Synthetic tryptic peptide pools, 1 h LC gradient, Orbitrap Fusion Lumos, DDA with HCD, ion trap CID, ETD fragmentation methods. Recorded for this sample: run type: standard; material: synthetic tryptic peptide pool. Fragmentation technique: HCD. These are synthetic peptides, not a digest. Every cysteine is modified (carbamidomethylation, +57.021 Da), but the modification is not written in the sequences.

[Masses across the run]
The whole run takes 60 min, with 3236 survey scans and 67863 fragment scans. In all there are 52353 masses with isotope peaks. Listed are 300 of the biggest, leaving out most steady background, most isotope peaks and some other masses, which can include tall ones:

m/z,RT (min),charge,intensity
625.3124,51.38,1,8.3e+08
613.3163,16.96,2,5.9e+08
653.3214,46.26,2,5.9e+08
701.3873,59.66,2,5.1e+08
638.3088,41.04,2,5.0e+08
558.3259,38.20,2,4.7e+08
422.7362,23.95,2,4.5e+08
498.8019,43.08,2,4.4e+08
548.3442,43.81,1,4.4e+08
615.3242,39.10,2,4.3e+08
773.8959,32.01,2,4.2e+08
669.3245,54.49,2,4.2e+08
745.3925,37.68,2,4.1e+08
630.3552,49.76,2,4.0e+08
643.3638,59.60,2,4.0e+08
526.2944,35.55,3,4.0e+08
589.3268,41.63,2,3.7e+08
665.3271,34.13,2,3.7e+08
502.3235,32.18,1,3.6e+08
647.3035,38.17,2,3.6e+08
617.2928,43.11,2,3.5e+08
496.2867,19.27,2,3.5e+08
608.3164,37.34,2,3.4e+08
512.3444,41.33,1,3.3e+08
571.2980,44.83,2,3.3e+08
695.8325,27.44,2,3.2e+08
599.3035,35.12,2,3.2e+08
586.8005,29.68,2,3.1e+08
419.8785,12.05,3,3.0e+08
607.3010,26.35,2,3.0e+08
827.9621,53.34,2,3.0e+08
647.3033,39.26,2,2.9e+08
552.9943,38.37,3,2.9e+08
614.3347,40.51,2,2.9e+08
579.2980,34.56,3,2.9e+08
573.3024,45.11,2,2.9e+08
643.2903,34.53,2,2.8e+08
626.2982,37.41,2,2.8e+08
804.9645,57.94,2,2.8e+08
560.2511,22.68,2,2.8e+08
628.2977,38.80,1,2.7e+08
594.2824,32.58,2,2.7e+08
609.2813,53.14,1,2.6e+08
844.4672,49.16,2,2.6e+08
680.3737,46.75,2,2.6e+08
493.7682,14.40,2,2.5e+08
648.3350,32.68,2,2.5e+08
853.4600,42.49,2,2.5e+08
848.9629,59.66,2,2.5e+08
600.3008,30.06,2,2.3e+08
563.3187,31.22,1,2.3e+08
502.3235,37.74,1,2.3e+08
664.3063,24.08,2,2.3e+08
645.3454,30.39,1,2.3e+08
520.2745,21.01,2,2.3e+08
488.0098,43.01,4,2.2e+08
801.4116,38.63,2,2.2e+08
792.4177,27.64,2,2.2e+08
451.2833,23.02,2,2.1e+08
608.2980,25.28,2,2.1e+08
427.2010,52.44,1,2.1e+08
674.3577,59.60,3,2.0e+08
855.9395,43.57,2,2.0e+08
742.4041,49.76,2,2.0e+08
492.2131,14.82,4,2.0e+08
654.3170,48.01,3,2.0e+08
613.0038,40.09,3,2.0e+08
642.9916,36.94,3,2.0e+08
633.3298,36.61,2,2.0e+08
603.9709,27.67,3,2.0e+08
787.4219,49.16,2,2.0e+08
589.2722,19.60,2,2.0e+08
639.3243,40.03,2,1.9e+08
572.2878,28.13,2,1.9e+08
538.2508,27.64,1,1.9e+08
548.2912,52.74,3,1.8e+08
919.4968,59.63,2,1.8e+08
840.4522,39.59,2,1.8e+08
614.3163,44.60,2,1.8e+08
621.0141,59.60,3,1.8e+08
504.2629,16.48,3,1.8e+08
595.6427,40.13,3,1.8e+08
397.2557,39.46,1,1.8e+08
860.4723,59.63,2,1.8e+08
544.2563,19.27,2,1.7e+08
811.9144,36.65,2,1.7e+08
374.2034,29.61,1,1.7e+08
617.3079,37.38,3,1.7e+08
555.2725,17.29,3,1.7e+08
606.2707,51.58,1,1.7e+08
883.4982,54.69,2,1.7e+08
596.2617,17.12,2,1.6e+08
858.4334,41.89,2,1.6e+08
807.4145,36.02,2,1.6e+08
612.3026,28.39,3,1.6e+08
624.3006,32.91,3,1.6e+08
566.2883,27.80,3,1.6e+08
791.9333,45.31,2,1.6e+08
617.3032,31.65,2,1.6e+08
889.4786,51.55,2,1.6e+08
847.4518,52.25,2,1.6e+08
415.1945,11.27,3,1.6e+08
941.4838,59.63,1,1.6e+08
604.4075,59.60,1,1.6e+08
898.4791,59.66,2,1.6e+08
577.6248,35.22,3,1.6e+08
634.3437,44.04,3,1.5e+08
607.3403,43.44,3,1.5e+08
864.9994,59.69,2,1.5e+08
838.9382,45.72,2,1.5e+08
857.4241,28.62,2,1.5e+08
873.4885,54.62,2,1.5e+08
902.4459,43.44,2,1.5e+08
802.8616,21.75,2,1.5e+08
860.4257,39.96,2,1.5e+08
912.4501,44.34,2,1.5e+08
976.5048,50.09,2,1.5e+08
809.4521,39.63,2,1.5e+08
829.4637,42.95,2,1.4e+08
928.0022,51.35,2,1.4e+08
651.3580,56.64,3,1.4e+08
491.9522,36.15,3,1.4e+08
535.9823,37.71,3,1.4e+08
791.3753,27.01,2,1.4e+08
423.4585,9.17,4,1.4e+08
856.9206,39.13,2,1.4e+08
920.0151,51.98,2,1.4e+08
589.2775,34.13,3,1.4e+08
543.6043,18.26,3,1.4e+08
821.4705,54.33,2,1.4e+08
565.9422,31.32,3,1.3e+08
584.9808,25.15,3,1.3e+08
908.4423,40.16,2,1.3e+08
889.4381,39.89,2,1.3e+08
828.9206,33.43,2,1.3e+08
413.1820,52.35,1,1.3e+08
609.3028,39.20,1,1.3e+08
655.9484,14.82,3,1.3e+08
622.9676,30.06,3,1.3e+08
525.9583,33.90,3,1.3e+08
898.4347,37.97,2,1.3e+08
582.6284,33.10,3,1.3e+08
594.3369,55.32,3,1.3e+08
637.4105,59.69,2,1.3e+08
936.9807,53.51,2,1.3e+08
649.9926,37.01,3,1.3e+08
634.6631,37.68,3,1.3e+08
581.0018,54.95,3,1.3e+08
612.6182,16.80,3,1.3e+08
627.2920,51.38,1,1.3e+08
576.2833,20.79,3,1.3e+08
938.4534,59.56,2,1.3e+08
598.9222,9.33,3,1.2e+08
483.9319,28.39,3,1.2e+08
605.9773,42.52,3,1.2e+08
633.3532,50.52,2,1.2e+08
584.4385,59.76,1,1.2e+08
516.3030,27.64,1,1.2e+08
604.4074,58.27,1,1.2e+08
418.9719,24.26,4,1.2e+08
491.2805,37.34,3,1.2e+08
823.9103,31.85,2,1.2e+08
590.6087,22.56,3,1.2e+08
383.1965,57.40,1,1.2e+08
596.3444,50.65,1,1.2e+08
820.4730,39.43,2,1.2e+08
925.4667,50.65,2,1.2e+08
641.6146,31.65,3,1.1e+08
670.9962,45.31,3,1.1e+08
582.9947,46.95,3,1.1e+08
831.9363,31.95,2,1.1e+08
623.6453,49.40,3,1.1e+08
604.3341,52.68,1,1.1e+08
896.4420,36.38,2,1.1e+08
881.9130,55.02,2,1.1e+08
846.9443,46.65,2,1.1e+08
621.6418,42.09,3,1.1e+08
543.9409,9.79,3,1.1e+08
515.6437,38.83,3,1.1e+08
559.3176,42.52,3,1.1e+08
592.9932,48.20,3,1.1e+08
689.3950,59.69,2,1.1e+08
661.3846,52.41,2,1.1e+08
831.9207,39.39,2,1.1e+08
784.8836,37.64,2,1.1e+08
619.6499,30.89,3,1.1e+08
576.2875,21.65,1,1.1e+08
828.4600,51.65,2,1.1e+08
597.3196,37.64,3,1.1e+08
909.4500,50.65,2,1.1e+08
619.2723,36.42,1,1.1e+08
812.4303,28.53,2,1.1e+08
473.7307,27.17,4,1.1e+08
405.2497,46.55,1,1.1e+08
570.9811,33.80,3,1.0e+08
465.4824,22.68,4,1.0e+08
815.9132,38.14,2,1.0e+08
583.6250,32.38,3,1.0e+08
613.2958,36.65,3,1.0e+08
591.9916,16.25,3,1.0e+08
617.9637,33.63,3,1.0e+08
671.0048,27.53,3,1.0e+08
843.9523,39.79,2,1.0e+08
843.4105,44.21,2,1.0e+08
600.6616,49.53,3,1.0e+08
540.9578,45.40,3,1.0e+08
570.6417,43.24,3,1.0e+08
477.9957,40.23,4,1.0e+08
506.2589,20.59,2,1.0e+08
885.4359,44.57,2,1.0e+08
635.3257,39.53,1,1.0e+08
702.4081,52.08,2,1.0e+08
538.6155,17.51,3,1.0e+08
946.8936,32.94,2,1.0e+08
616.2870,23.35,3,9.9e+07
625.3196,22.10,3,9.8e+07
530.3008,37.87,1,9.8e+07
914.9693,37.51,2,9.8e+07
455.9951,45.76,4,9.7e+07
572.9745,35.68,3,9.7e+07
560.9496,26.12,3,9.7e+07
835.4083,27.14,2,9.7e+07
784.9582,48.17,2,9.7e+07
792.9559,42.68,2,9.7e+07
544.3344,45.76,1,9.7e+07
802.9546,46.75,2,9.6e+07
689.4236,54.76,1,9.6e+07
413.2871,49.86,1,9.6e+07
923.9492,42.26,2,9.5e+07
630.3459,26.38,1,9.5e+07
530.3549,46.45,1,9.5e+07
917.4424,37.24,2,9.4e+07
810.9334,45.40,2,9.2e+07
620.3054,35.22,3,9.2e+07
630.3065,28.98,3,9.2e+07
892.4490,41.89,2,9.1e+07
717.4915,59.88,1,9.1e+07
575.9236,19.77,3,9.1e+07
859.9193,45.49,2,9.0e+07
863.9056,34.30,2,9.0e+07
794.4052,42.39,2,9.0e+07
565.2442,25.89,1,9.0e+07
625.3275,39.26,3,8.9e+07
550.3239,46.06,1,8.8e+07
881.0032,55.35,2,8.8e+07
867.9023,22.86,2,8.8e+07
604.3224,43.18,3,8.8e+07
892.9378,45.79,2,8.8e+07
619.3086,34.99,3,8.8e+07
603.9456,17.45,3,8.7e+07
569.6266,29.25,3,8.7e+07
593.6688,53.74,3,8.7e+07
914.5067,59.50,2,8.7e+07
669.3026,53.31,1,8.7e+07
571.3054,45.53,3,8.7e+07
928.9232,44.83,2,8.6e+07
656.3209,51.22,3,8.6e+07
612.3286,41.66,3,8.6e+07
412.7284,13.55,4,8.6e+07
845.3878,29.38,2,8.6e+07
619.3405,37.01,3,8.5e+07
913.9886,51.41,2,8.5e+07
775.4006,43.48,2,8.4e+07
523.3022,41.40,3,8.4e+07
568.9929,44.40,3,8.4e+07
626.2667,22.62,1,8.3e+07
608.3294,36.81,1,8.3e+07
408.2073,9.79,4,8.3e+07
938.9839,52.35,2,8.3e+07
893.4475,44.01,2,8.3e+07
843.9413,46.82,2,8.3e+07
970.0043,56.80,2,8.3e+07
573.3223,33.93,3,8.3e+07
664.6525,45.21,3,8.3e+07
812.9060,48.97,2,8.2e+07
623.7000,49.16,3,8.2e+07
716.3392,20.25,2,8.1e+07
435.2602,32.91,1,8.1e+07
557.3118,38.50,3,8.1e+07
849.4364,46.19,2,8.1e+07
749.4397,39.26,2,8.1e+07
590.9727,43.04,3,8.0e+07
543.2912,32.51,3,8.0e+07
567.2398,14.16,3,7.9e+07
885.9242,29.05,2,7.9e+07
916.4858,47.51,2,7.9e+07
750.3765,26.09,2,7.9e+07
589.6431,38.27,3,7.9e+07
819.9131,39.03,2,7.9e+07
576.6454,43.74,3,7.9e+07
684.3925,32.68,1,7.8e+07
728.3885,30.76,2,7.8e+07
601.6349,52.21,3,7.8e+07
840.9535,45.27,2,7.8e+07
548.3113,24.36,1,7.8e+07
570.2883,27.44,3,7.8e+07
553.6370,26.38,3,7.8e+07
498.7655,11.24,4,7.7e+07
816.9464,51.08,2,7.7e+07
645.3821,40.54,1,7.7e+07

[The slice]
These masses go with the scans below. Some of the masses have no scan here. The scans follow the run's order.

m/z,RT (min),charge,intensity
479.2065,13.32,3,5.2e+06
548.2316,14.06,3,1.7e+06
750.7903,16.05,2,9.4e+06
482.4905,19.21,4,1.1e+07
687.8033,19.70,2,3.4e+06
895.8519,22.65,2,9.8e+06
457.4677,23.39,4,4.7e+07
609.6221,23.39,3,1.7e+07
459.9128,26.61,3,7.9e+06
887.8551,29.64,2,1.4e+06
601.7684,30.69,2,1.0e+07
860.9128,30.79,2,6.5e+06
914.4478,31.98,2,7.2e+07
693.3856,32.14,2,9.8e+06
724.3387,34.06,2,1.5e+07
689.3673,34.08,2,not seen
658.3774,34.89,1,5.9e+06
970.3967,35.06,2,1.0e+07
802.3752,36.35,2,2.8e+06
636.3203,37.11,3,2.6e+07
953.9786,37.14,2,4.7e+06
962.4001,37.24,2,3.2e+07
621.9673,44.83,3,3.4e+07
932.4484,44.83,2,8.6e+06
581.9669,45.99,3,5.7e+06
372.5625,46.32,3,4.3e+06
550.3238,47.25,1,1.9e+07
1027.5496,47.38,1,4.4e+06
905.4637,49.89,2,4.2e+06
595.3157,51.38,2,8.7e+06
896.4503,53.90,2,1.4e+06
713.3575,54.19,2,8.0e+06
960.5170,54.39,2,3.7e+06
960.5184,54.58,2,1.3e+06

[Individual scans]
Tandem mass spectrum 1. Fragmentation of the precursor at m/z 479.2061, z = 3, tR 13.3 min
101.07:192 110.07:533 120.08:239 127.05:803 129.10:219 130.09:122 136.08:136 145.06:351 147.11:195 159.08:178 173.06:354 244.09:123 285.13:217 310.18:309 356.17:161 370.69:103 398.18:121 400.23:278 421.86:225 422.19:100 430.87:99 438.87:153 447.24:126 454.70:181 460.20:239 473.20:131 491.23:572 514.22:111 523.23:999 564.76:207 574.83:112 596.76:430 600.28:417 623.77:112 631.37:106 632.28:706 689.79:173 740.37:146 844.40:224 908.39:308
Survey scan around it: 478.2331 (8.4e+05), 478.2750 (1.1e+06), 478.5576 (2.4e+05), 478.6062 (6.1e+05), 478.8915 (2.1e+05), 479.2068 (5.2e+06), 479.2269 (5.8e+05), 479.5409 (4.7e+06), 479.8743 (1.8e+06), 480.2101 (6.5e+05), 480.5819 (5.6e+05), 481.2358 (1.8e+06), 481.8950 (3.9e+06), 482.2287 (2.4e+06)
Best hit: GDAFHGEQM[Oxidation]HYK (confident)
Labelled peaks: 523.23: y8++, 632.28: y10++, 491.23: y8-CH4SO++, 110.07: immonium H, 596.76: y9++, 600.28: y10-CH4SO++, 173.06: b2, 145.06: a2, 310.18: y2, 908.39: y7, 460.20: y11+++, 120.08: immonium F, 421.86: y10+++, 844.40: y7-CH4SO, 129.10: y1-H2O, 285.13: int. FH, 564.76: y9-CH4SO++, 147.11: y1, 101.07: immonium Q, 454.70: y7++, 689.79: y11++, 356.17: int. AFH, 136.08: immonium Y, 473.20: precursor-H2O+++, 244.09: b3, 130.09: y1-NH3, 398.18: y9+++, 623.77: y10-NH3++, 514.22: y8-H2O++, 422.19: y10+++ 13C

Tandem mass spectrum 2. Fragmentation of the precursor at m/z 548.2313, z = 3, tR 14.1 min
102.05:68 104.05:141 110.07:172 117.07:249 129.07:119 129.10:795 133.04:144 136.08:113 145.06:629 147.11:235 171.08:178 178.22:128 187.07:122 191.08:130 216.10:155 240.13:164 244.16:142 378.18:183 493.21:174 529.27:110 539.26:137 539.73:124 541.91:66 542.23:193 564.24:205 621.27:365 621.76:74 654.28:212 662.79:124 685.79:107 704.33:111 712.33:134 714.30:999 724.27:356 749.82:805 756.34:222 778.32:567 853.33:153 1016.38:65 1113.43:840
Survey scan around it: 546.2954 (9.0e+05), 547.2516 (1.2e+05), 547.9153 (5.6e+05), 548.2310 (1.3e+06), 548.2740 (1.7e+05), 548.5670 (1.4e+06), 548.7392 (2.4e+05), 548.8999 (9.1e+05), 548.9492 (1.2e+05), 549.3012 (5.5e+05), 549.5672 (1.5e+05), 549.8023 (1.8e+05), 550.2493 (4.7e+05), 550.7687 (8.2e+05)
Best hit: SGAGEKPYECADCAK (confident)
Labelled peaks: 714.30: y12++, 1113.43: y9, 749.82: y13++, 129.10: y1-H2O, 145.06: b2, 778.32: y14++, 621.27: y10++, 724.27: y6, 117.07: a2, 147.11: y1, 564.24: y5, 542.23: precursor-H2O+++, 378.18: y3, 493.21: y4, 216.10: b3, 853.33: y7, 133.04: immonium C(cam), 187.07: int. GE, 129.07: int. GA, 136.08: immonium Y, 685.79: y11++, 621.76: y10++ 13C, 102.05: immonium E, 1016.38: y8

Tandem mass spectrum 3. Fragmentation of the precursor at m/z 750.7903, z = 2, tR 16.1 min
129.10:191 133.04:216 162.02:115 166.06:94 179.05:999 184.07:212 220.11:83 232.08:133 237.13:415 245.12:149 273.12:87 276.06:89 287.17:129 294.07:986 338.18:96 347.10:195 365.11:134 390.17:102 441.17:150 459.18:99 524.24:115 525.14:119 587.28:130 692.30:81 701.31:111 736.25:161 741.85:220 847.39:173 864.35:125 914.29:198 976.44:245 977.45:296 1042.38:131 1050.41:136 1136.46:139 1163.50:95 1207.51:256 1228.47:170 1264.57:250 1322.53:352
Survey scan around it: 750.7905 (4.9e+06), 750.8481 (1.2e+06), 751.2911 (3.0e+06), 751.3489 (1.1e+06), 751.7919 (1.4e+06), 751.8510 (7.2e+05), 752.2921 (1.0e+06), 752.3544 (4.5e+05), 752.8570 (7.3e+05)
Best hit: GSGAGEKPYECADC (confident)
Labelled peaks: 179.05: y1, 294.07: y2, 1322.53: b13, 977.45: b10 13C, 1207.51: b12, 976.44: b10, 133.04: immonium C(cam), 184.07: b3-H2O, 914.29: y7, 347.10: y3-H2O, 847.39: b9, 1228.47: y10, 736.25: int. PYECAD, 441.17: b6-H2O, 245.12: a4, 1136.46: b11, 365.11: y3, 232.08: int. CA, 1042.38: y8, 587.28: b7, 525.14: y4, 390.17: int. PYE, 459.18: b6, 276.06: y2-H2O, 273.12: b4

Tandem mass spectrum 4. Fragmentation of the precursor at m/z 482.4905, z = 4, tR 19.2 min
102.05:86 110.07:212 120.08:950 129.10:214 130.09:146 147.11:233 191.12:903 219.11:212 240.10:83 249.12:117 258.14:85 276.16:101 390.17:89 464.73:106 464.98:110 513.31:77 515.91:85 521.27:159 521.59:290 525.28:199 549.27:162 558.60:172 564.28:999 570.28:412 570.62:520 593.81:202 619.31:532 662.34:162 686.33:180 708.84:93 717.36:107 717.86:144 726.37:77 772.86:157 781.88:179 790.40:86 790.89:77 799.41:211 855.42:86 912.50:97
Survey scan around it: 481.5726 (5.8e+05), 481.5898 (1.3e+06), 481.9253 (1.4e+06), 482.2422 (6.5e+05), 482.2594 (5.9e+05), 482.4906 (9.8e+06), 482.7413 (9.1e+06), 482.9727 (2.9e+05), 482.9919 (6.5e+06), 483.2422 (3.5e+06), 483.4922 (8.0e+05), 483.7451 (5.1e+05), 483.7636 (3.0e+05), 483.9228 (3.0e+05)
Best hit: AFEQQHHHLLHCLEK (confident)
Labelled peaks: 120.08: immonium F, 191.12: a2, 619.31: y14+++, 570.62: y13+++ 13C, 570.28: y13+++, 147.11: y1, 129.10: y1-H2O, 219.11: b2, 110.07: immonium H, 799.41: y6, 593.81: y9++, 525.28: y8++, 686.33: y5, 781.88: y12-NH3++, 549.27: y4, 662.34: y10++, 130.09: y1-NH3, 717.86: y11-NH3++, 464.98: y14++++ 13C, 717.36: y11-H2O++, 464.73: y14++++, 276.16: y2, 912.50: y7, 102.05: immonium E, 790.40: y12++, 258.14: y2-H2O, 790.89: y12++ 13C, 726.37: y11++

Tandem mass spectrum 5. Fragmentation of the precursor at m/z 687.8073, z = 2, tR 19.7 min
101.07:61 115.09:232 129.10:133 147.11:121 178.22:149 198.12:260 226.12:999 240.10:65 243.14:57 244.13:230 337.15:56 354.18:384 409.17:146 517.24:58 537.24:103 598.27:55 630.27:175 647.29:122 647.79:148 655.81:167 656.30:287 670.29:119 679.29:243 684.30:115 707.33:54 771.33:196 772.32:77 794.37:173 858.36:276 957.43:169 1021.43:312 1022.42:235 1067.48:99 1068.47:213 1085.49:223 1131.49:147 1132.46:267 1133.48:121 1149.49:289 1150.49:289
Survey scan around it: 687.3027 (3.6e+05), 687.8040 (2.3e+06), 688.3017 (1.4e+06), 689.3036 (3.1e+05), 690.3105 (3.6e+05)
Best hit: PQQYSSFQM[Oxidation]DK (fairly confident)
Labelled peaks: 226.12: b2, 354.18: b3, 1021.43: y8, 1149.49: y9, 1150.49: y9 13C, 858.36: y7, 1132.46: y9-NH3, 198.12: a2, 679.29: precursor-NH3++, 1022.42: y8 13C, 244.13: y2-H2O, 1085.49: y9-CH4SO, 771.33: y6, 630.27: y10-H2O++, 794.37: y7-CH4SO, 957.43: y8-CH4SO, 655.81: precursor-CH4SO++, 1131.49: y9-H2O, 409.17: y3, 129.10: y1-H2O, 147.11: y1, 1133.48: y9-NH3 13C, 684.30: y5, 537.24: y4, 772.32: y6 13C, 101.07: immonium Q, 517.24: b4, 337.15: b3-NH3, 707.33: y6-CH4SO

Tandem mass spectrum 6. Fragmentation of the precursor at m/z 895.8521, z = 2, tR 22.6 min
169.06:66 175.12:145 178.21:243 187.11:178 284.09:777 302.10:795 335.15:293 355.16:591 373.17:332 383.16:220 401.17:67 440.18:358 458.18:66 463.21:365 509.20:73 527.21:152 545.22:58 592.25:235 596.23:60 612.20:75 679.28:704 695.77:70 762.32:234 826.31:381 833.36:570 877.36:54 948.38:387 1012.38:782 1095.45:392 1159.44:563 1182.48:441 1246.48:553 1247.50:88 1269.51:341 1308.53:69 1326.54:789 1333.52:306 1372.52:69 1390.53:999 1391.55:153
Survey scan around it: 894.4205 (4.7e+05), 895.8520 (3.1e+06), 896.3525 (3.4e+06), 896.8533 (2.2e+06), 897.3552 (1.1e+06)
Best hit: EGDVGSSFDAM[Oxidation]SEQCR (confident)
Labelled peaks: 1390.53: y12, 302.10: b3, 1326.54: y12-CH4SO, 1012.38: y8, 284.09: b3-H2O, 679.28: y5, 833.36: y7-CH4SO, 1159.44: y9, 1246.48: y10, 1182.48: y10-CH4SO, 1095.45: y9-CH4SO, 948.38: y8-CH4SO, 826.31: y6, 463.21: y3, 440.18: b5-H2O, 1269.51: y11-CH4SO, 373.17: a4, 1333.52: y11, 335.15: y2, 592.25: y4, 762.32: y6-CH4SO, 383.16: b4-H2O, 1391.55: y12 13C, 527.21: b6-H2O, 175.12: y1, 1247.50: y10 13C, 695.77: y12++, 1372.52: y12-H2O, 401.17: b4, 458.18: b5, 169.06: b2-H2O, 545.22: b6

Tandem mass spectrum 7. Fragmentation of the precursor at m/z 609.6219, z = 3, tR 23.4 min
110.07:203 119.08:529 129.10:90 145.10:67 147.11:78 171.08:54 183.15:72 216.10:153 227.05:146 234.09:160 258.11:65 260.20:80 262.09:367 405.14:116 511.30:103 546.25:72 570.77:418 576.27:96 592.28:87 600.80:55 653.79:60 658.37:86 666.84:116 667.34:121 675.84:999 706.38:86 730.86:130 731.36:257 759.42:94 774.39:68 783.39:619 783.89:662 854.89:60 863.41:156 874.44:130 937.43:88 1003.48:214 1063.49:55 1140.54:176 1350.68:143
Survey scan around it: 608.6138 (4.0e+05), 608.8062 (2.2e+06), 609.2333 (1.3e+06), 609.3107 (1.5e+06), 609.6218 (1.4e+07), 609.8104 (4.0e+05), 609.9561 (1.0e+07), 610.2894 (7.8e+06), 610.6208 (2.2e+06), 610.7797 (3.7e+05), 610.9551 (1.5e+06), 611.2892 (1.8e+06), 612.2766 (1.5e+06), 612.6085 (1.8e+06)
Best hit: TCSQPLHEDTFGGHLK (confident)
Labelled peaks: 675.84: y12++, 783.89: y14++ 13C, 783.39: y14++, 570.77: y10++, 262.09: b2, 731.36: y13-NH3++, 1003.48: y9, 110.07: immonium H, 1140.54: y10, 234.09: a2, 863.41: y15++, 216.10: int. SQ, 1350.68: y12, 874.44: y8, 730.86: y13-H2O++, 667.34: y12-H2O++ 13C, 666.84: y12-H2O++, 511.30: y5, 759.42: y7, 129.10: y1-H2O, 592.28: int. PLHED, 658.37: y6, 260.20: y2, 147.11: y1, 774.39: y14-H2O++, 854.89: y15-NH3++

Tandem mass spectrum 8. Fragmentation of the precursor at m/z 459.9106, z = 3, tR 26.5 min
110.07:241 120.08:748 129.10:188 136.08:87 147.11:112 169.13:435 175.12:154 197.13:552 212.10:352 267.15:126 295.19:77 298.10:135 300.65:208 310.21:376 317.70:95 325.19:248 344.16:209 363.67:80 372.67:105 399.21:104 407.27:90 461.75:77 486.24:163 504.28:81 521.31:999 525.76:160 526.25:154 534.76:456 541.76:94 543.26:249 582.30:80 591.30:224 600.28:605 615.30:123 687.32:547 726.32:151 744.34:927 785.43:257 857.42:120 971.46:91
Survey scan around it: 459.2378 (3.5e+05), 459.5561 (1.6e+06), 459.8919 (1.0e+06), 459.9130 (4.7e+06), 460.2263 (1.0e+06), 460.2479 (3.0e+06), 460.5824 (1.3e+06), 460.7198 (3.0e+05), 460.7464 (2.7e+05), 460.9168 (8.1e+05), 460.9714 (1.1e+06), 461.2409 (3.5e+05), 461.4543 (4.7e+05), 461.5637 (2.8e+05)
Best hit: PVLPNIGSGGSSHR (confident)
Labelled peaks: 521.31: b5, 744.34: y8, 600.28: y6, 197.13: b2, 687.32: y7, 534.76: y11++, 169.13: a2, 310.21: b3, 212.10: int. PN, 543.26: y5, 325.19: int. LPN, 110.07: immonium H, 591.30: y12++, 344.16: y7++, 300.65: y6++, 486.24: y4, 525.76: y11-H2O++, 526.25: y11-H2O++ 13C, 175.12: y1, 726.32: y8-H2O, 857.42: y9, 372.67: y8++, 399.21: y3, 971.46: y10, 407.27: b4, 504.28: b5-NH3, 582.30: y12-H2O++, 363.67: y8-H2O++

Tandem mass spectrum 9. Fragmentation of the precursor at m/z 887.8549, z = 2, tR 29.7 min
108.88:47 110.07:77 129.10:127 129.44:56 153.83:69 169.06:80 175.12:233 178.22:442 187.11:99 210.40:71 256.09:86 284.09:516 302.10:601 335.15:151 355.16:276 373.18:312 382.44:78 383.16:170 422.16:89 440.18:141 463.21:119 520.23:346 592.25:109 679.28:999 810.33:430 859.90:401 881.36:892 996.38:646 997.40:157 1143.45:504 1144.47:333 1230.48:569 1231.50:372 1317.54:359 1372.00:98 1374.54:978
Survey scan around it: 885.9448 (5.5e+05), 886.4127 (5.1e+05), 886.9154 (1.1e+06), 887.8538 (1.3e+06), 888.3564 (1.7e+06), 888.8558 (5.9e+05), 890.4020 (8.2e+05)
Against scan 6, this peptide measures about 15.99 Da lighter. Recurring here: scan 6's b3, y1, y2, y3, y4 and y5. Moved by the same mass: scan 6's y6 to 810.33, y8 to 996.38, y9 to 1143.45, y10 to 1230.48, y12 to 1374.54.
Best hit: EGDVGSSFDAMSEQCR (confident)
Labelled peaks: 679.28: y5, 1374.54: y12, 881.36: y7, 996.38: y8, 302.10: b3, 1230.48: y10, 284.09: b3-H2O, 1143.45: y9, 810.33: y6, 1144.47: y9 13C, 175.12: y1, 383.16: b4-H2O, 335.15: y2, 440.18: b5-H2O, 463.21: y3, 592.25: y4, 169.06: b2-H2O

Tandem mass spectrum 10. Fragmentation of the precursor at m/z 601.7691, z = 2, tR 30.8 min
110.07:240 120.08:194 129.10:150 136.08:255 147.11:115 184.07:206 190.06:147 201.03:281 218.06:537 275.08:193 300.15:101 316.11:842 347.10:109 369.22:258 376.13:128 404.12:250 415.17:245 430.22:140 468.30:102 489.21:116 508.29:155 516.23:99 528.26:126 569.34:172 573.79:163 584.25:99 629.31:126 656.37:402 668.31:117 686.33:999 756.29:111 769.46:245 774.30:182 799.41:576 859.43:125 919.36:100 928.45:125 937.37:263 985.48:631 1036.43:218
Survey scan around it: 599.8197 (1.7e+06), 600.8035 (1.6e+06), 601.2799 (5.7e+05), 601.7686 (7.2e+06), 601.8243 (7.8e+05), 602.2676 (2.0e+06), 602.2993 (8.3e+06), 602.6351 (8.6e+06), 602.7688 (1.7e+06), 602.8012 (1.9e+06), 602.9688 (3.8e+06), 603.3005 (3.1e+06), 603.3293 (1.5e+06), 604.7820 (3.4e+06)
Best hit: GCGEIGTLVHC (confident)
Labelled peaks: 686.33: y6, 316.11: y2, 985.48: y9, 799.41: y7, 218.06: b2, 404.12: b4, 415.17: y3, 110.07: immonium H, 275.08: b3, 190.06: a2, 376.13: a4, 528.26: y4, 629.31: y5, 928.45: y8, 668.31: y6-H2O, 347.10: int. CGE, 300.15: int. GEI

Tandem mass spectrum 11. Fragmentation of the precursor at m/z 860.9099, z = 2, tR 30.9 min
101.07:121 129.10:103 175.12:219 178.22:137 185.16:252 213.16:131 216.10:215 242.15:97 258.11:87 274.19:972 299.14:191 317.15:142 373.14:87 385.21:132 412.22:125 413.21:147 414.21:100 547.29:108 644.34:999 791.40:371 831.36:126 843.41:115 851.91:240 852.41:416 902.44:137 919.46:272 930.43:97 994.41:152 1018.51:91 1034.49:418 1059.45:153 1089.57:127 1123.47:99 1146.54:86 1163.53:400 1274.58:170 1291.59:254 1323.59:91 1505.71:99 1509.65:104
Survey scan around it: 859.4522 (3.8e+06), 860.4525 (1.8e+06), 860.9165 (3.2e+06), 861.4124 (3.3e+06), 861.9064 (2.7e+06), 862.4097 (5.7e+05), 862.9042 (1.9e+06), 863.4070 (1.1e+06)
Best hit: QSTLQEDQFPSADVR (confident)
Labelled peaks: 644.34: y6, 274.19: y2, 1034.49: y9, 852.41: precursor-H2O++ 13C, 1163.53: y10, 791.40: y7, 919.46: y8, 1291.59: y11, 851.91: precursor-H2O++, 175.12: y1, 216.10: b2, 299.14: b3-H2O, 413.21: b4-NH3, 317.15: b3, 902.44: y8-NH3, 412.22: b4-H2O, 101.07: a1, 547.29: y5, 1505.71: y13, 242.15: int. LQ, 258.11: int. QE, 373.14: int. QED

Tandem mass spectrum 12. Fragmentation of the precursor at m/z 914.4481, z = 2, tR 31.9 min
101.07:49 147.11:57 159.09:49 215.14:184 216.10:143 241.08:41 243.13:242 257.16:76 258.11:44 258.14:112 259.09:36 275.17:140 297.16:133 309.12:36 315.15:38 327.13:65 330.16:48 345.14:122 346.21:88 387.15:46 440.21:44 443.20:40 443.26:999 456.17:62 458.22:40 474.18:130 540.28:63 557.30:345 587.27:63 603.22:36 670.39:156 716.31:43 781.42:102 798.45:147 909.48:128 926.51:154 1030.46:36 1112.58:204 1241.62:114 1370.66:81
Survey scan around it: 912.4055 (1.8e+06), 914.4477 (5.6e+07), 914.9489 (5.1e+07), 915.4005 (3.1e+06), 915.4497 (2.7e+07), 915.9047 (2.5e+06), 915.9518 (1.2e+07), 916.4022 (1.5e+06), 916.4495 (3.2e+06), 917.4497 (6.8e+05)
Best hit: IESQEEWQQLNPAQK (confident)
Labelled peaks: 443.26: y4, 557.30: y5, 243.13: b2, 1112.58: y9, 215.14: a2, 670.39: y6, 926.51: y8, 798.45: y7, 216.10: int. SQ, 275.17: y2, 297.16: int. PAQ, 474.18: int. ESQE, 909.48: y8-NH3, 345.14: int. ESQ, 1241.62: y10, 258.14: y2-NH3, 781.42: y7-NH3, 346.21: y3, 1370.66: y11, 257.16: y2-H2O, 327.13: int. ESQ-H2O, 587.27: b5, 540.28: y5-NH3, 147.11: y1, 159.09: immonium W, 101.07: immonium Q, 330.16: b3, 387.15: int. QEE, 440.21: b4-H2O, 258.11: int. QE, 716.31: b6, 241.08: int. EE-H2O, 458.22: b4, 443.20: int. WQQ, 315.15: int. WQ, 259.09: int. EE

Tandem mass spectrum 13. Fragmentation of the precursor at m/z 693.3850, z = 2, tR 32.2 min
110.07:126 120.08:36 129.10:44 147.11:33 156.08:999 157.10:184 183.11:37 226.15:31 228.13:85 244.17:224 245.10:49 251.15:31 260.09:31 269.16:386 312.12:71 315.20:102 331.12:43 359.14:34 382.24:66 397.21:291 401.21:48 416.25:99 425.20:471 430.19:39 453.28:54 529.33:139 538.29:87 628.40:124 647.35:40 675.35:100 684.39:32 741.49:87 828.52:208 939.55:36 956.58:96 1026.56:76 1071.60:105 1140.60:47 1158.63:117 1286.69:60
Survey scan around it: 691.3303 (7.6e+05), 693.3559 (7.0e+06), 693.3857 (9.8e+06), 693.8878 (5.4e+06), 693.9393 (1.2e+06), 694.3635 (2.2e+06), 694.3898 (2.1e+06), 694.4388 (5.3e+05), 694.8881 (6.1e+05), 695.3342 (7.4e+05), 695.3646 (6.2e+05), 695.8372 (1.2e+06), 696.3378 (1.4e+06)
Best hit: GVASDQSLVLTAPK (confident)
Labelled peaks: 244.17: y2, 828.52: y8, 157.10: b2, 529.33: y5, 628.40: y6, 1158.63: y11, 315.20: y3, 416.25: y4, 956.58: y9, 741.49: y7, 228.13: b3, 129.10: a2, 331.12: int. SDQ, 430.19: b5, 939.55: y9-NH3, 147.11: y1, 226.15: y2-H2O

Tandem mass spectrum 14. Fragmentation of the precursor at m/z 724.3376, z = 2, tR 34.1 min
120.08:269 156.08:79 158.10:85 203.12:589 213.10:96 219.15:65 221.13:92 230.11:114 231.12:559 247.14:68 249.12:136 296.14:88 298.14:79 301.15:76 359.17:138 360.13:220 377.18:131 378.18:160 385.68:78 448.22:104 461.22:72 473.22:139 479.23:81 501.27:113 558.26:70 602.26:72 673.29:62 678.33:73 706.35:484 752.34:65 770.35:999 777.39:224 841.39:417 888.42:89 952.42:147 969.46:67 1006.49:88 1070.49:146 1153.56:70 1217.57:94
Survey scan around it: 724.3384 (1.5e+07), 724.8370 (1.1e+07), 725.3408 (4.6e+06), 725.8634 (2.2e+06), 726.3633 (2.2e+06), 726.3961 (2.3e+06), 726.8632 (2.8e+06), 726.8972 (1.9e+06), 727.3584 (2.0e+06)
Best hit: MVFTQAPAEIM[Oxidation]GH (confident)
Labelled peaks: 770.35: y7, 203.12: a2, 231.12: b2, 706.35: y7-CH4SO, 841.39: y8, 120.08: immonium F, 777.39: y8-CH4SO, 360.13: y3, 378.18: b3, 952.42: y9-NH3, 1070.49: y10, 473.22: y4, 359.17: int. FTQ-H2O, 249.12: int. FT, 377.18: int. FTQ, 230.11: int. TQ, 448.22: int. FTQA, 213.10: y2, 1217.57: y11, 221.13: int. FT-CO, 1006.49: y10-CH4SO, 296.14: y3-CH4SO, 479.23: b4, 156.08: y1, 298.14: int. PAE, 385.68: y7++, 301.15: int. TQA, 678.33: b6, 602.26: y5, 461.22: b4-H2O, 1153.56: y11-CH4SO, 558.26: int. PAEIM[Oxidation], 247.14: int. VF, 219.15: int. VF-CO, 752.34: y7-H2O, 673.29: y6

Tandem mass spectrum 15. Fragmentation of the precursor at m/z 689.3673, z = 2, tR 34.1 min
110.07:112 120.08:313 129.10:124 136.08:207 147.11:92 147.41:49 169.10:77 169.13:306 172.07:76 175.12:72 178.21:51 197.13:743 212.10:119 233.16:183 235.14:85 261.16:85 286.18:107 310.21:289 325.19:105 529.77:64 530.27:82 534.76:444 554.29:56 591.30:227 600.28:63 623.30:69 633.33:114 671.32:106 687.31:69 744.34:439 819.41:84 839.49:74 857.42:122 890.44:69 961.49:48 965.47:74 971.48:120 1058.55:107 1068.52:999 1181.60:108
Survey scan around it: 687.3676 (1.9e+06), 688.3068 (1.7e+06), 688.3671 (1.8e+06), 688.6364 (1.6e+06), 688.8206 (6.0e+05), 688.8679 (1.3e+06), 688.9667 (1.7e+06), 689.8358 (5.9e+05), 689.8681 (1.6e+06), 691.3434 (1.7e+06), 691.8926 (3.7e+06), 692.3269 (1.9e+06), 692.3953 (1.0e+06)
Same neutral mass as scan 8, in a different charge state, but 8 min later. The peaks in common include that scan's y1, y6, y7, y8, y9, y10, y11++ and y12++.
Best hit: PVLPNIGSGGSSHR (confident)
Labelled peaks: 1068.52: y11, 197.13: b2, 534.76: y11++, 744.34: y8, 169.13: a2, 310.21: b3, 591.30: y12++, 857.42: y9, 971.48: y10, 212.10: int. PN, 110.07: immonium H, 1181.60: y12, 325.19: int. LPN, 175.12: y1, 687.31: y7, 600.28: y6

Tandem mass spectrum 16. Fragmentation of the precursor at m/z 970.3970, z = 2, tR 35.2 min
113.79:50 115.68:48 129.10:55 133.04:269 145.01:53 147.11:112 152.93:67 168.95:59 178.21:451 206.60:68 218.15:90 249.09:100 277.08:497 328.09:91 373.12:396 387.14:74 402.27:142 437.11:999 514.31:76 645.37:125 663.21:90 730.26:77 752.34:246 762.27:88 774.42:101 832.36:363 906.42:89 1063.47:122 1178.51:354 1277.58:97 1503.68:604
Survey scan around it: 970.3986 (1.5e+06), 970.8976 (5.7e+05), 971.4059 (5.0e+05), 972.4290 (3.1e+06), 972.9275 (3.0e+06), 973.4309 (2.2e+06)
Best hit: M[Oxidation]ECPEVDCEEGWALAK (confident)
Labelled peaks: 437.11: b3, 1503.68: y13, 277.08: b2, 373.12: b3-CH4SO, 832.36: y14++, 1178.51: y10, 133.04: immonium C(cam), 752.34: y13++, 402.27: y4, 645.37: y6, 1063.47: y9, 147.11: y1, 774.42: y7, 249.09: a2, 1277.58: y11, 218.15: y2, 663.21: b5, 762.27: b6, 730.26: int. PEVDCE, 387.14: int. ECP, 129.10: y1-H2O

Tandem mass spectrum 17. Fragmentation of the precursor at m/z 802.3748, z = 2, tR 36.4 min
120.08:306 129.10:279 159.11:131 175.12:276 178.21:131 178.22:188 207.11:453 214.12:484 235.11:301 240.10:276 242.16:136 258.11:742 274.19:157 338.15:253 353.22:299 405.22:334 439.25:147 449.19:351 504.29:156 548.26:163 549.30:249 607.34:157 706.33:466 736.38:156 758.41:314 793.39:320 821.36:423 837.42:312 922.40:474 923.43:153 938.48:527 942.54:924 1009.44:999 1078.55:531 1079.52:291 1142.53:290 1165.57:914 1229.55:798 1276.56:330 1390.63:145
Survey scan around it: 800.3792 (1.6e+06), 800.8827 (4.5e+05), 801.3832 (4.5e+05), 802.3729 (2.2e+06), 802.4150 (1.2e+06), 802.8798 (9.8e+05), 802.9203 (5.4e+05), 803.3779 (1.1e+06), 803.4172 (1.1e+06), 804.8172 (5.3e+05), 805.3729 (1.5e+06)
Best hit: TSSVSGM[Oxidation]TTEFWVR (confident)
Labelled peaks: 1165.57: y10-CH4SO, 1229.55: y10, 258.11: b3-H2O, 938.48: y7, 793.39: precursor-H2O++, 837.42: y6, 120.08: immonium F, 1142.53: y9, 175.12: y1, 274.19: y2, 607.34: y4, 736.38: y5

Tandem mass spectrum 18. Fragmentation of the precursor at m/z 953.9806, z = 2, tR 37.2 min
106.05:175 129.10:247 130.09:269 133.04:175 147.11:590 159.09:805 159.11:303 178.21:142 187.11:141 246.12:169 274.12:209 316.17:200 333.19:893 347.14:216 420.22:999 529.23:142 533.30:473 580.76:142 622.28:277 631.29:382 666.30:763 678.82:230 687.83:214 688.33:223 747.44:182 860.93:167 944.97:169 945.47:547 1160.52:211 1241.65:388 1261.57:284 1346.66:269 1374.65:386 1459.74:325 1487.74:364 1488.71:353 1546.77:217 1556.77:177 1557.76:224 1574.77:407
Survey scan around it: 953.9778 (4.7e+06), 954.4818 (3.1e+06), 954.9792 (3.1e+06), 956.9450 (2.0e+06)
Best hit: SVCYRPPGNETLLSWK (confident)
Labelled peaks: 420.22: y3, 333.19: y2, 159.09: immonium W, 666.30: b5, 147.11: y1, 945.47: precursor-NH3++, 533.30: y4, 1574.77: b14, 1241.65: y11, 1374.65: b12, 631.29: b11++, 1487.74: b13, 1459.74: a13, 159.11: a2, 1261.57: b11, 622.28: b11-H2O++, 130.09: y1-NH3, 1346.66: a12, 129.10: y1-H2O, 678.82: b12-H2O++, 1557.76: b14-NH3, 688.33: b12++ 13C, 1546.77: a14, 347.14: b3, 687.83: b12++, 1160.52: b10, 274.12: int. SW, 316.17: y2-NH3, 747.44: y6, 1556.77: b14-H2O, 133.04: immonium C(cam), 246.12: int. SW-CO, 944.97: precursor-H2O++, 860.93: y14++, 580.76: b10++, 187.11: b2

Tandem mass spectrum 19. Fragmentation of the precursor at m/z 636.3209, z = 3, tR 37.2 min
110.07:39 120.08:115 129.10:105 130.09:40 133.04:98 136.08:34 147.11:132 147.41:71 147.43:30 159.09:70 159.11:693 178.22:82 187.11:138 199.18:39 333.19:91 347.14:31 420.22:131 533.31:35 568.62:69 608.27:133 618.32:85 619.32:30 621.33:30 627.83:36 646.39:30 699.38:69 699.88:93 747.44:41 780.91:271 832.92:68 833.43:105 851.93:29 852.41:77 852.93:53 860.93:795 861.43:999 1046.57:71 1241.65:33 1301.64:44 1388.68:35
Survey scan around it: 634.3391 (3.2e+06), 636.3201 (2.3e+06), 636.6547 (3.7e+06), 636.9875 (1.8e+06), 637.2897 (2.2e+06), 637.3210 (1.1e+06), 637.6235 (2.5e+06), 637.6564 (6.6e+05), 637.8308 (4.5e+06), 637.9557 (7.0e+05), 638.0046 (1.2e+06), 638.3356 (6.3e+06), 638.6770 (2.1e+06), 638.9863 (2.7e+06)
Same neutral mass as scan 18, at another charge and at about the same time. The peaks in common include scan 18's b3, y1, y2, y3, y4, y6, y11 and y14++.
Best hit: SVCYRPPGNETLLSWK (confident)
Labelled peaks: 861.43: y14++ 13C, 860.93: y14++, 159.11: a2, 780.91: y13++, 187.11: b2, 147.11: y1, 420.22: y3, 129.10: y1-H2O, 133.04: immonium C(cam), 699.88: y12++ 13C, 333.19: y2, 852.41: y14-NH3++, 159.09: immonium W, 699.38: y12++, 852.93: y14-NH3++ 13C, 747.44: y6, 130.09: y1-NH3, 533.31: y4, 136.08: immonium Y, 1241.65: y11, 347.14: b3, 621.33: y11++, 646.39: y5, 851.93: y14-H2O++

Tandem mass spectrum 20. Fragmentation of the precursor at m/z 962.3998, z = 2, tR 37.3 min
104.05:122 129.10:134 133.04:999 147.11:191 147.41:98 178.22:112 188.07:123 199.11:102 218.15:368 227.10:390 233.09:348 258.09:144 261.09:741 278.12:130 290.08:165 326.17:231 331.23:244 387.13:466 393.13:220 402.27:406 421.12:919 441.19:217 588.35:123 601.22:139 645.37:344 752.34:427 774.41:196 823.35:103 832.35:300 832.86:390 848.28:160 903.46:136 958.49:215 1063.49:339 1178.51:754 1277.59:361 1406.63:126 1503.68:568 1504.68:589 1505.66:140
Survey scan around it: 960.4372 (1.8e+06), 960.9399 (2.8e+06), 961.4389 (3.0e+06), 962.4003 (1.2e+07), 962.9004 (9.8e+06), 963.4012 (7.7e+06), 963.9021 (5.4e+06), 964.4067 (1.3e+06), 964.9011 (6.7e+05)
Against scan 16, this peptide measures about 15.99 Da lighter. The peaks in common include scan 16's y6, y7, y9, y10, y11, y13, y13++ and y14++. Shifted by that mass: that scan's b2 to 261.09, b3 to 421.12.
Best hit: MECPEVDCEEGWALAK (confident)
Labelled peaks: 133.04: immonium C(cam), 421.12: b3, 1178.51: y10, 261.09: b2, 1504.68: y13 13C, 1503.68: y13, 387.13: int. ECP, 752.34: y13++, 402.27: y4, 227.10: int. PE, 832.86: y14++ 13C, 218.15: y2, 1277.59: y11, 233.09: a2, 645.37: y6, 1063.49: y9, 832.35: y14++, 331.23: y3, 326.17: int. PEV, 393.13: a3, 441.19: int. PEVD, 774.41: y7, 147.11: y1, 290.08: int. EC, 258.09: int. CP, 1505.66: y13 13C2, 601.22: int. PEVDC, 903.46: y8, 129.10: y1-H2O, 1406.63: y12, 588.35: y5, 104.05: immonium M, 823.35: y14-H2O++, 199.11: int. PE-CO

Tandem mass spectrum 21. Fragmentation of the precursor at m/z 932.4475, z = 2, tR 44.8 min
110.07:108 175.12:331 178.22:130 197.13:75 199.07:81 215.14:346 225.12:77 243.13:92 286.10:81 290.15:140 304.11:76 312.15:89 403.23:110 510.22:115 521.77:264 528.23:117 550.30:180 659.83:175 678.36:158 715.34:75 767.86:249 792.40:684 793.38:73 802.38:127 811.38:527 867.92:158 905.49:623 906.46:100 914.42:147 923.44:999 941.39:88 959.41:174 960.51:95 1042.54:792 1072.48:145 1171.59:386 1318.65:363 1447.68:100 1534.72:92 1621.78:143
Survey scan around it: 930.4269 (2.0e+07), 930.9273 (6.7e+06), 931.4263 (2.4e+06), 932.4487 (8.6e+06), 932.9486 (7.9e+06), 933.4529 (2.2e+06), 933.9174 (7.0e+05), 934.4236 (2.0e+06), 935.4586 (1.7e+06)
Best hit: ELSSEFEHLNQFLDR (confident)
Labelled peaks: 923.44: precursor-H2O++, 1042.54: y8, 792.40: y6, 905.49: y7, 811.38: y13++, 1171.59: y9, 1318.65: y10, 215.14: a2, 175.12: y1, 521.77: y8++, 767.86: y12++, 550.30: y4, 659.83: y10++, 959.41: b8, 678.36: y5, 867.92: y14++, 1072.48: b9, 1621.78: y13, 290.15: y2, 802.38: y13-H2O++, 528.23: b5-H2O, 403.23: y3, 110.07: immonium H, 1447.68: y11, 1534.72: y12, 243.13: b2, 312.15: b3-H2O, 941.39: b8-H2O, 286.10: int. SSE-H2O, 225.12: b2-H2O, 304.11: int. SSE, 715.34: y11-H2O++

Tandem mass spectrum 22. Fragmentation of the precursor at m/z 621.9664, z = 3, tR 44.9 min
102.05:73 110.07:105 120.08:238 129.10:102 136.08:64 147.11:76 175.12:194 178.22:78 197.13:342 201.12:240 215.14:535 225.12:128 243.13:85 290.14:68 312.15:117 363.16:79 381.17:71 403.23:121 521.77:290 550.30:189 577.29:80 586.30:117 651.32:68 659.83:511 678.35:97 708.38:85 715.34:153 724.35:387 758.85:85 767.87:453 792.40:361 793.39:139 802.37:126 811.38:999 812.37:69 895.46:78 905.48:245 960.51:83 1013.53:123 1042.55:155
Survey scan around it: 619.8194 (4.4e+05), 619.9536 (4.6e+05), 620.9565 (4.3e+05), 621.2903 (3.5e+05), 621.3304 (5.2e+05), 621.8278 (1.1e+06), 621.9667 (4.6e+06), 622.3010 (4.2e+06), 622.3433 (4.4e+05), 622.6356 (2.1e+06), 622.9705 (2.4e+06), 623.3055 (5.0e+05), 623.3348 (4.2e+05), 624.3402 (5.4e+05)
The same neutral mass as scan 21, at another charge and at about the same time. Shared peaks include that scan's y5, y6, y7, y8, y8++, y10++, y12++ and y13++.
Best hit: ELSSEFEHLNQFLDR (confident)
Labelled peaks: 811.38: y13++, 215.14: a2, 659.83: y10++, 767.87: y12++, 724.35: y11++, 792.40: y6, 521.77: y8++, 905.48: y7, 201.12: int. LS, 120.08: immonium F, 175.12: y1, 550.30: y4, 1042.55: y8, 715.34: y11-H2O++, 793.39: y6 13C, 225.12: b2-H2O, 802.37: y13-H2O++, 403.23: y3, 312.15: b3-H2O, 586.30: y9++, 110.07: immonium H, 678.35: y5, 243.13: b2, 758.85: y12-H2O++, 577.29: y9-H2O++, 102.05: a1, 651.32: y10-NH3++, 290.14: y2

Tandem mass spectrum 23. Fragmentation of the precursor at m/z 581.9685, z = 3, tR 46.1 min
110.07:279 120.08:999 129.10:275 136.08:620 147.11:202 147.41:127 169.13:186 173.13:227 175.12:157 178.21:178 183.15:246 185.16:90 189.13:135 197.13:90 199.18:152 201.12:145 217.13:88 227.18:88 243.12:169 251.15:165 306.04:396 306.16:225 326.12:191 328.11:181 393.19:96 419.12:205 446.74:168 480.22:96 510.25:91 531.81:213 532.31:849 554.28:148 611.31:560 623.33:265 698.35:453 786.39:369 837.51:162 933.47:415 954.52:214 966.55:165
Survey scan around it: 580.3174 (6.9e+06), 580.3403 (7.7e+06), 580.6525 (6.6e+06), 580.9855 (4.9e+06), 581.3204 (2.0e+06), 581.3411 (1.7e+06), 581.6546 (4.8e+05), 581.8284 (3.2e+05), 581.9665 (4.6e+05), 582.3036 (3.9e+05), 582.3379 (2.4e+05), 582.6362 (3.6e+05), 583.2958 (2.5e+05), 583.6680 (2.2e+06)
Best hit: IHVCLYFISPTGHSL (confident)
Labelled peaks: 120.08: immonium F, 136.08: immonium Y, 611.31: y6, 698.35: y7, 933.47: b7, 786.39: b6, 110.07: immonium H, 623.33: b5, 306.16: y6++, 251.15: b2, 201.12: y2-H2O, 393.19: int. PTGH, 480.22: int. PTGHS, 510.25: b4

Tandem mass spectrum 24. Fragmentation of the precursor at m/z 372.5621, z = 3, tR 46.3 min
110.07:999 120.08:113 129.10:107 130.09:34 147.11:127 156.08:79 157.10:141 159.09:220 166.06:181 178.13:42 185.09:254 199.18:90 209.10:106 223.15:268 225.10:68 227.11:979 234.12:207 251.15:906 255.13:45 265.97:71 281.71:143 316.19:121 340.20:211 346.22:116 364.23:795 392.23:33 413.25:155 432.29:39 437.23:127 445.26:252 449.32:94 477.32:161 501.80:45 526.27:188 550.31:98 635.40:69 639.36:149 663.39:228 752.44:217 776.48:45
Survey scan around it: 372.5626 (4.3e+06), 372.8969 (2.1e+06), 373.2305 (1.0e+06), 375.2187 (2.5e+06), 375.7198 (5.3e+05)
Best hit: LLHLIWIHA (confident)
Labelled peaks: 110.07: immonium H, 227.11: y2, 251.15: int. LH, 364.23: b3, 223.15: int. LH-CO, 445.26: y7++, 159.09: immonium W, 752.44: y6, 340.20: y3, 526.27: y4, 477.32: b4, 413.25: int. LIW, 639.36: y5, 437.23: int. WIH, 346.22: b3-H2O, 209.10: y2-H2O, 550.31: int. HLIW, 449.32: a4, 199.18: a2, 776.48: b6, 501.80: y8++

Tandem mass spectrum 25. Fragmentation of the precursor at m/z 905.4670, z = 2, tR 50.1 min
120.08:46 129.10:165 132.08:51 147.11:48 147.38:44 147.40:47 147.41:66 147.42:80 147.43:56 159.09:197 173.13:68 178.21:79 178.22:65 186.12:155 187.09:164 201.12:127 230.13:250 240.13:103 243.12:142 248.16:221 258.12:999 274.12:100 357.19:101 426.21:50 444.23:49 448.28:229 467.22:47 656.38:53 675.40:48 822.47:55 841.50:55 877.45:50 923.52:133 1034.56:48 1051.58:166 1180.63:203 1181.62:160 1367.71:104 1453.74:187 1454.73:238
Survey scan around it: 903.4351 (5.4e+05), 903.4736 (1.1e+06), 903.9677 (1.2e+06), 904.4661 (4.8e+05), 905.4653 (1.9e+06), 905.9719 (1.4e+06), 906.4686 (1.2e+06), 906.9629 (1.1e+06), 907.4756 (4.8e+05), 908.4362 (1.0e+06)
Best hit: AWVSWEQTFNITVTK (confident)
Labelled peaks: 258.12: b2, 230.13: a2, 1454.73: y12 13C, 448.28: y4, 248.16: y2, 1180.63: y10, 159.09: immonium W, 1453.74: y12, 1051.58: y9, 129.10: y1-H2O, 1181.62: y10 13C, 923.52: y8, 201.12: int. TV, 357.19: b3, 274.12: int. SW, 173.13: int. TV-CO, 822.47: y7, 426.21: b4-H2O, 444.23: b4, 1034.56: y9-NH3, 147.11: y1, 675.40: y6, 120.08: immonium F

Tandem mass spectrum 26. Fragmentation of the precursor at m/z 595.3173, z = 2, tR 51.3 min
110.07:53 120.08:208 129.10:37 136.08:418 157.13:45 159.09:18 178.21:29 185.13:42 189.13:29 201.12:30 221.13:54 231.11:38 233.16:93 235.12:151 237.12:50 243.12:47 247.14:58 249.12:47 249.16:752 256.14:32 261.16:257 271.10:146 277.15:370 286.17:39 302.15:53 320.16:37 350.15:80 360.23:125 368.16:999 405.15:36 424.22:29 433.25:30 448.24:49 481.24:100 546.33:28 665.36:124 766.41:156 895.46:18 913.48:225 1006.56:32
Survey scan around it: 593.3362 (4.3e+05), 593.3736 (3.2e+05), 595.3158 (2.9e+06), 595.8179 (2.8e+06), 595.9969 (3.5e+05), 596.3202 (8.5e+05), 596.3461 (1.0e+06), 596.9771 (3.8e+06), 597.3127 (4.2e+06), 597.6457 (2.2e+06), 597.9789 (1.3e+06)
Best hit: YLFTALLPHD (confident)
Labelled peaks: 368.16: y3, 249.16: a2, 136.08: immonium Y, 277.15: b2, 261.16: int. LF, 913.48: y8, 120.08: immonium F, 766.41: y7, 235.12: int. PH, 271.10: y2, 665.36: y6, 481.24: y4, 233.16: int. LF-CO, 350.15: y3-H2O, 221.13: int. FT-CO, 302.15: int. FTA-H2O, 110.07: immonium H, 448.24: y8-H2O++, 249.12: int. FT, 157.13: int. AL-CO, 185.13: int. AL, 286.17: int. TAL, 231.11: int. FT-H2O, 320.16: int. FTA, 433.25: int. LFTA, 424.22: b3, 895.46: y8-H2O

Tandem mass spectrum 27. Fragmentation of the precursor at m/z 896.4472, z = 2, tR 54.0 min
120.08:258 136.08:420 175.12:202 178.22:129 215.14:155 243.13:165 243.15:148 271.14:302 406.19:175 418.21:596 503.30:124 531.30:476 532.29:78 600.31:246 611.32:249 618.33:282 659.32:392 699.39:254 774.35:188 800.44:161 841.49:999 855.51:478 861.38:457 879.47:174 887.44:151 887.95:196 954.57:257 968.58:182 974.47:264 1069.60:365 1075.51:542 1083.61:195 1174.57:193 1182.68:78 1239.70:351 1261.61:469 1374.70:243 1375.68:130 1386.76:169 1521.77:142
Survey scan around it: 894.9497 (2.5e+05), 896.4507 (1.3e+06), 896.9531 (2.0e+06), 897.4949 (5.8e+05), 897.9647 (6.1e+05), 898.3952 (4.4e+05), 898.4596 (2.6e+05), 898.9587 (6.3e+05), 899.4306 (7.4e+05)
Best hit: unknown

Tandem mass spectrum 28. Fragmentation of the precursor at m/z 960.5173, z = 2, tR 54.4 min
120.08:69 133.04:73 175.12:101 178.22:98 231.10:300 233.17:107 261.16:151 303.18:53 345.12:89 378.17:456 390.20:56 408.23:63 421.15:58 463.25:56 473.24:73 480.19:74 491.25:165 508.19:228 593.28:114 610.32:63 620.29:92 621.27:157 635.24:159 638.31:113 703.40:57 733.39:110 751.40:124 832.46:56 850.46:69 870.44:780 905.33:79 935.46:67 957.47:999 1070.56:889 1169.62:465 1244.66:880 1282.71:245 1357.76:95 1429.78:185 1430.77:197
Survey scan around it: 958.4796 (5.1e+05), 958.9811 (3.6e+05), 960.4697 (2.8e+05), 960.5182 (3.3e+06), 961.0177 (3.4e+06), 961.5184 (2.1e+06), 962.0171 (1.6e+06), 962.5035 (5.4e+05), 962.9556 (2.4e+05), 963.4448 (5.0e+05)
Best hit: TEFIFLVLSPNQEVQR (confident)
Labelled peaks: 957.47: y8, 1070.56: y9, 1244.66: b11-NH3, 870.44: y7, 1169.62: y10, 378.17: b3, 231.10: b2, 1282.71: y11, 1430.77: y12 13C, 1429.78: y12, 491.25: b4, 261.16: int. FI, 751.40: b6, 638.31: b5, 733.39: b6-H2O, 233.17: int. FI-CO, 175.12: y1, 473.24: b4-H2O, 120.08: immonium F, 850.46: b7, 408.23: int. FIF, 610.32: a5, 832.46: b7-H2O, 463.25: a4, 390.20: int. EFI, 303.18: y2

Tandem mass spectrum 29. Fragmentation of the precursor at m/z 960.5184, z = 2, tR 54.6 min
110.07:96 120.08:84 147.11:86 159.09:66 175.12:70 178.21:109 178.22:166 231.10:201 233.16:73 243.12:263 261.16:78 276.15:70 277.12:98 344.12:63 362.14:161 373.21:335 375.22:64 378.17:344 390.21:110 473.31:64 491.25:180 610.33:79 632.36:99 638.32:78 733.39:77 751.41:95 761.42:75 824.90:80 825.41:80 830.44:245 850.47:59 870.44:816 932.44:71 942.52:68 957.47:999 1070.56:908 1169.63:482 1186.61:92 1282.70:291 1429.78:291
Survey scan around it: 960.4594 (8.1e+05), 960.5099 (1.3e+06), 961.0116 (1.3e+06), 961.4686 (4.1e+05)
Same precursor as scan 28 and at about the same time. Shared peaks include scan 28's b7, y1, y7, y8, y9, y10, y11 and y12.
Best hit: TEFIFLVLSPNQEVQR (confident)
Labelled peaks: 957.47: y8, 1070.56: y9, 870.44: y7, 1169.63: y10, 378.17: b3, 1282.70: y11, 1429.78: y12, 231.10: b2, 491.25: b4, 277.12: int. EF, 751.41: b6, 120.08: immonium F, 610.33: a5, 638.32: b5, 261.16: int. FI, 733.39: b6-H2O, 233.16: int. FI-CO, 175.12: y1, 473.31: int. IFLV, 850.47: b7

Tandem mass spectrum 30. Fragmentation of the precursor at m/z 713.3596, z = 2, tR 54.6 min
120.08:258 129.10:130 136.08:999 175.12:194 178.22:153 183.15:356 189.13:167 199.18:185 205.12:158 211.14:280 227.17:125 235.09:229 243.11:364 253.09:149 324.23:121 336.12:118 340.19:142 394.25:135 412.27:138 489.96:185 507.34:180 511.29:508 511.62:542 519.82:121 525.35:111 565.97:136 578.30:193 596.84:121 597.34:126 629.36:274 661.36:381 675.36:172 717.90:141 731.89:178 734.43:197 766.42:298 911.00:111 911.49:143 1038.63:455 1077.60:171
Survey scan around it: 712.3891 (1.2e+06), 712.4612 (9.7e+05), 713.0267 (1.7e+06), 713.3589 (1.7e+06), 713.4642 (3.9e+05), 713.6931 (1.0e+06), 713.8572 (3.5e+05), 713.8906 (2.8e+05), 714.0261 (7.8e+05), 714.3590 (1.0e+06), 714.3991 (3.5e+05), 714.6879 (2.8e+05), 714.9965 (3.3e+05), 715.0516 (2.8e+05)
Best hit: no peptide assigned

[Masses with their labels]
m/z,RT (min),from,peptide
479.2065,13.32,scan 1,GDAFHGEQM[Oxidation]HYK
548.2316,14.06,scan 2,SGAGEKPYECADCAK
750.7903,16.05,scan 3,GSGAGEKPYECADC
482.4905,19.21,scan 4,AFEQQHHHLLHCLEK
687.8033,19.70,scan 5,PQQYSSFQM[Oxidation]DK
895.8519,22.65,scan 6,EGDVGSSFDAM[Oxidation]SEQCR
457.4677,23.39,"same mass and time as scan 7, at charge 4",TCSQPLHEDTFGGHLK
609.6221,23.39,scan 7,TCSQPLHEDTFGGHLK
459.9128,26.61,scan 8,PVLPNIGSGGSSHR
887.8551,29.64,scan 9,EGDVGSSFDAMSEQCR
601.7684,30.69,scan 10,GCGEIGTLVHC
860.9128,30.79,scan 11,QSTLQEDQFPSADVR
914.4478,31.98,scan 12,IESQEEWQQLNPAQK
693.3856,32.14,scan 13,GVASDQSLVLTAPK
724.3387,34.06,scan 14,MVFTQAPAEIM[Oxidation]GH
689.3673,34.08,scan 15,PVLPNIGSGGSSHR
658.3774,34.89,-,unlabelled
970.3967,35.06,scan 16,M[Oxidation]ECPEVDCEEGWALAK
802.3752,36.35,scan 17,TSSVSGM[Oxidation]TTEFWVR
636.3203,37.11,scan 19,SVCYRPPGNETLLSWK
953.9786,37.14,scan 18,SVCYRPPGNETLLSWK
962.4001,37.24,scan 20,MECPEVDCEEGWALAK
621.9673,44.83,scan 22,ELSSEFEHLNQFLDR
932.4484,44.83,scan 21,ELSSEFEHLNQFLDR
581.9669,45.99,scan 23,IHVCLYFISPTGHSL
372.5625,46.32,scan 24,LLHLIWIHA
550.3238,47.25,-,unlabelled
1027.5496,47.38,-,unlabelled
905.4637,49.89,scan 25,AWVSWEQTFNITVTK
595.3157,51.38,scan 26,YLFTALLPHD
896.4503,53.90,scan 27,unlabelled
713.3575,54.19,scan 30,unlabelled
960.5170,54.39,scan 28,TEFIFLVLSPNQEVQR
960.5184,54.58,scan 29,TEFIFLVLSPNQEVQR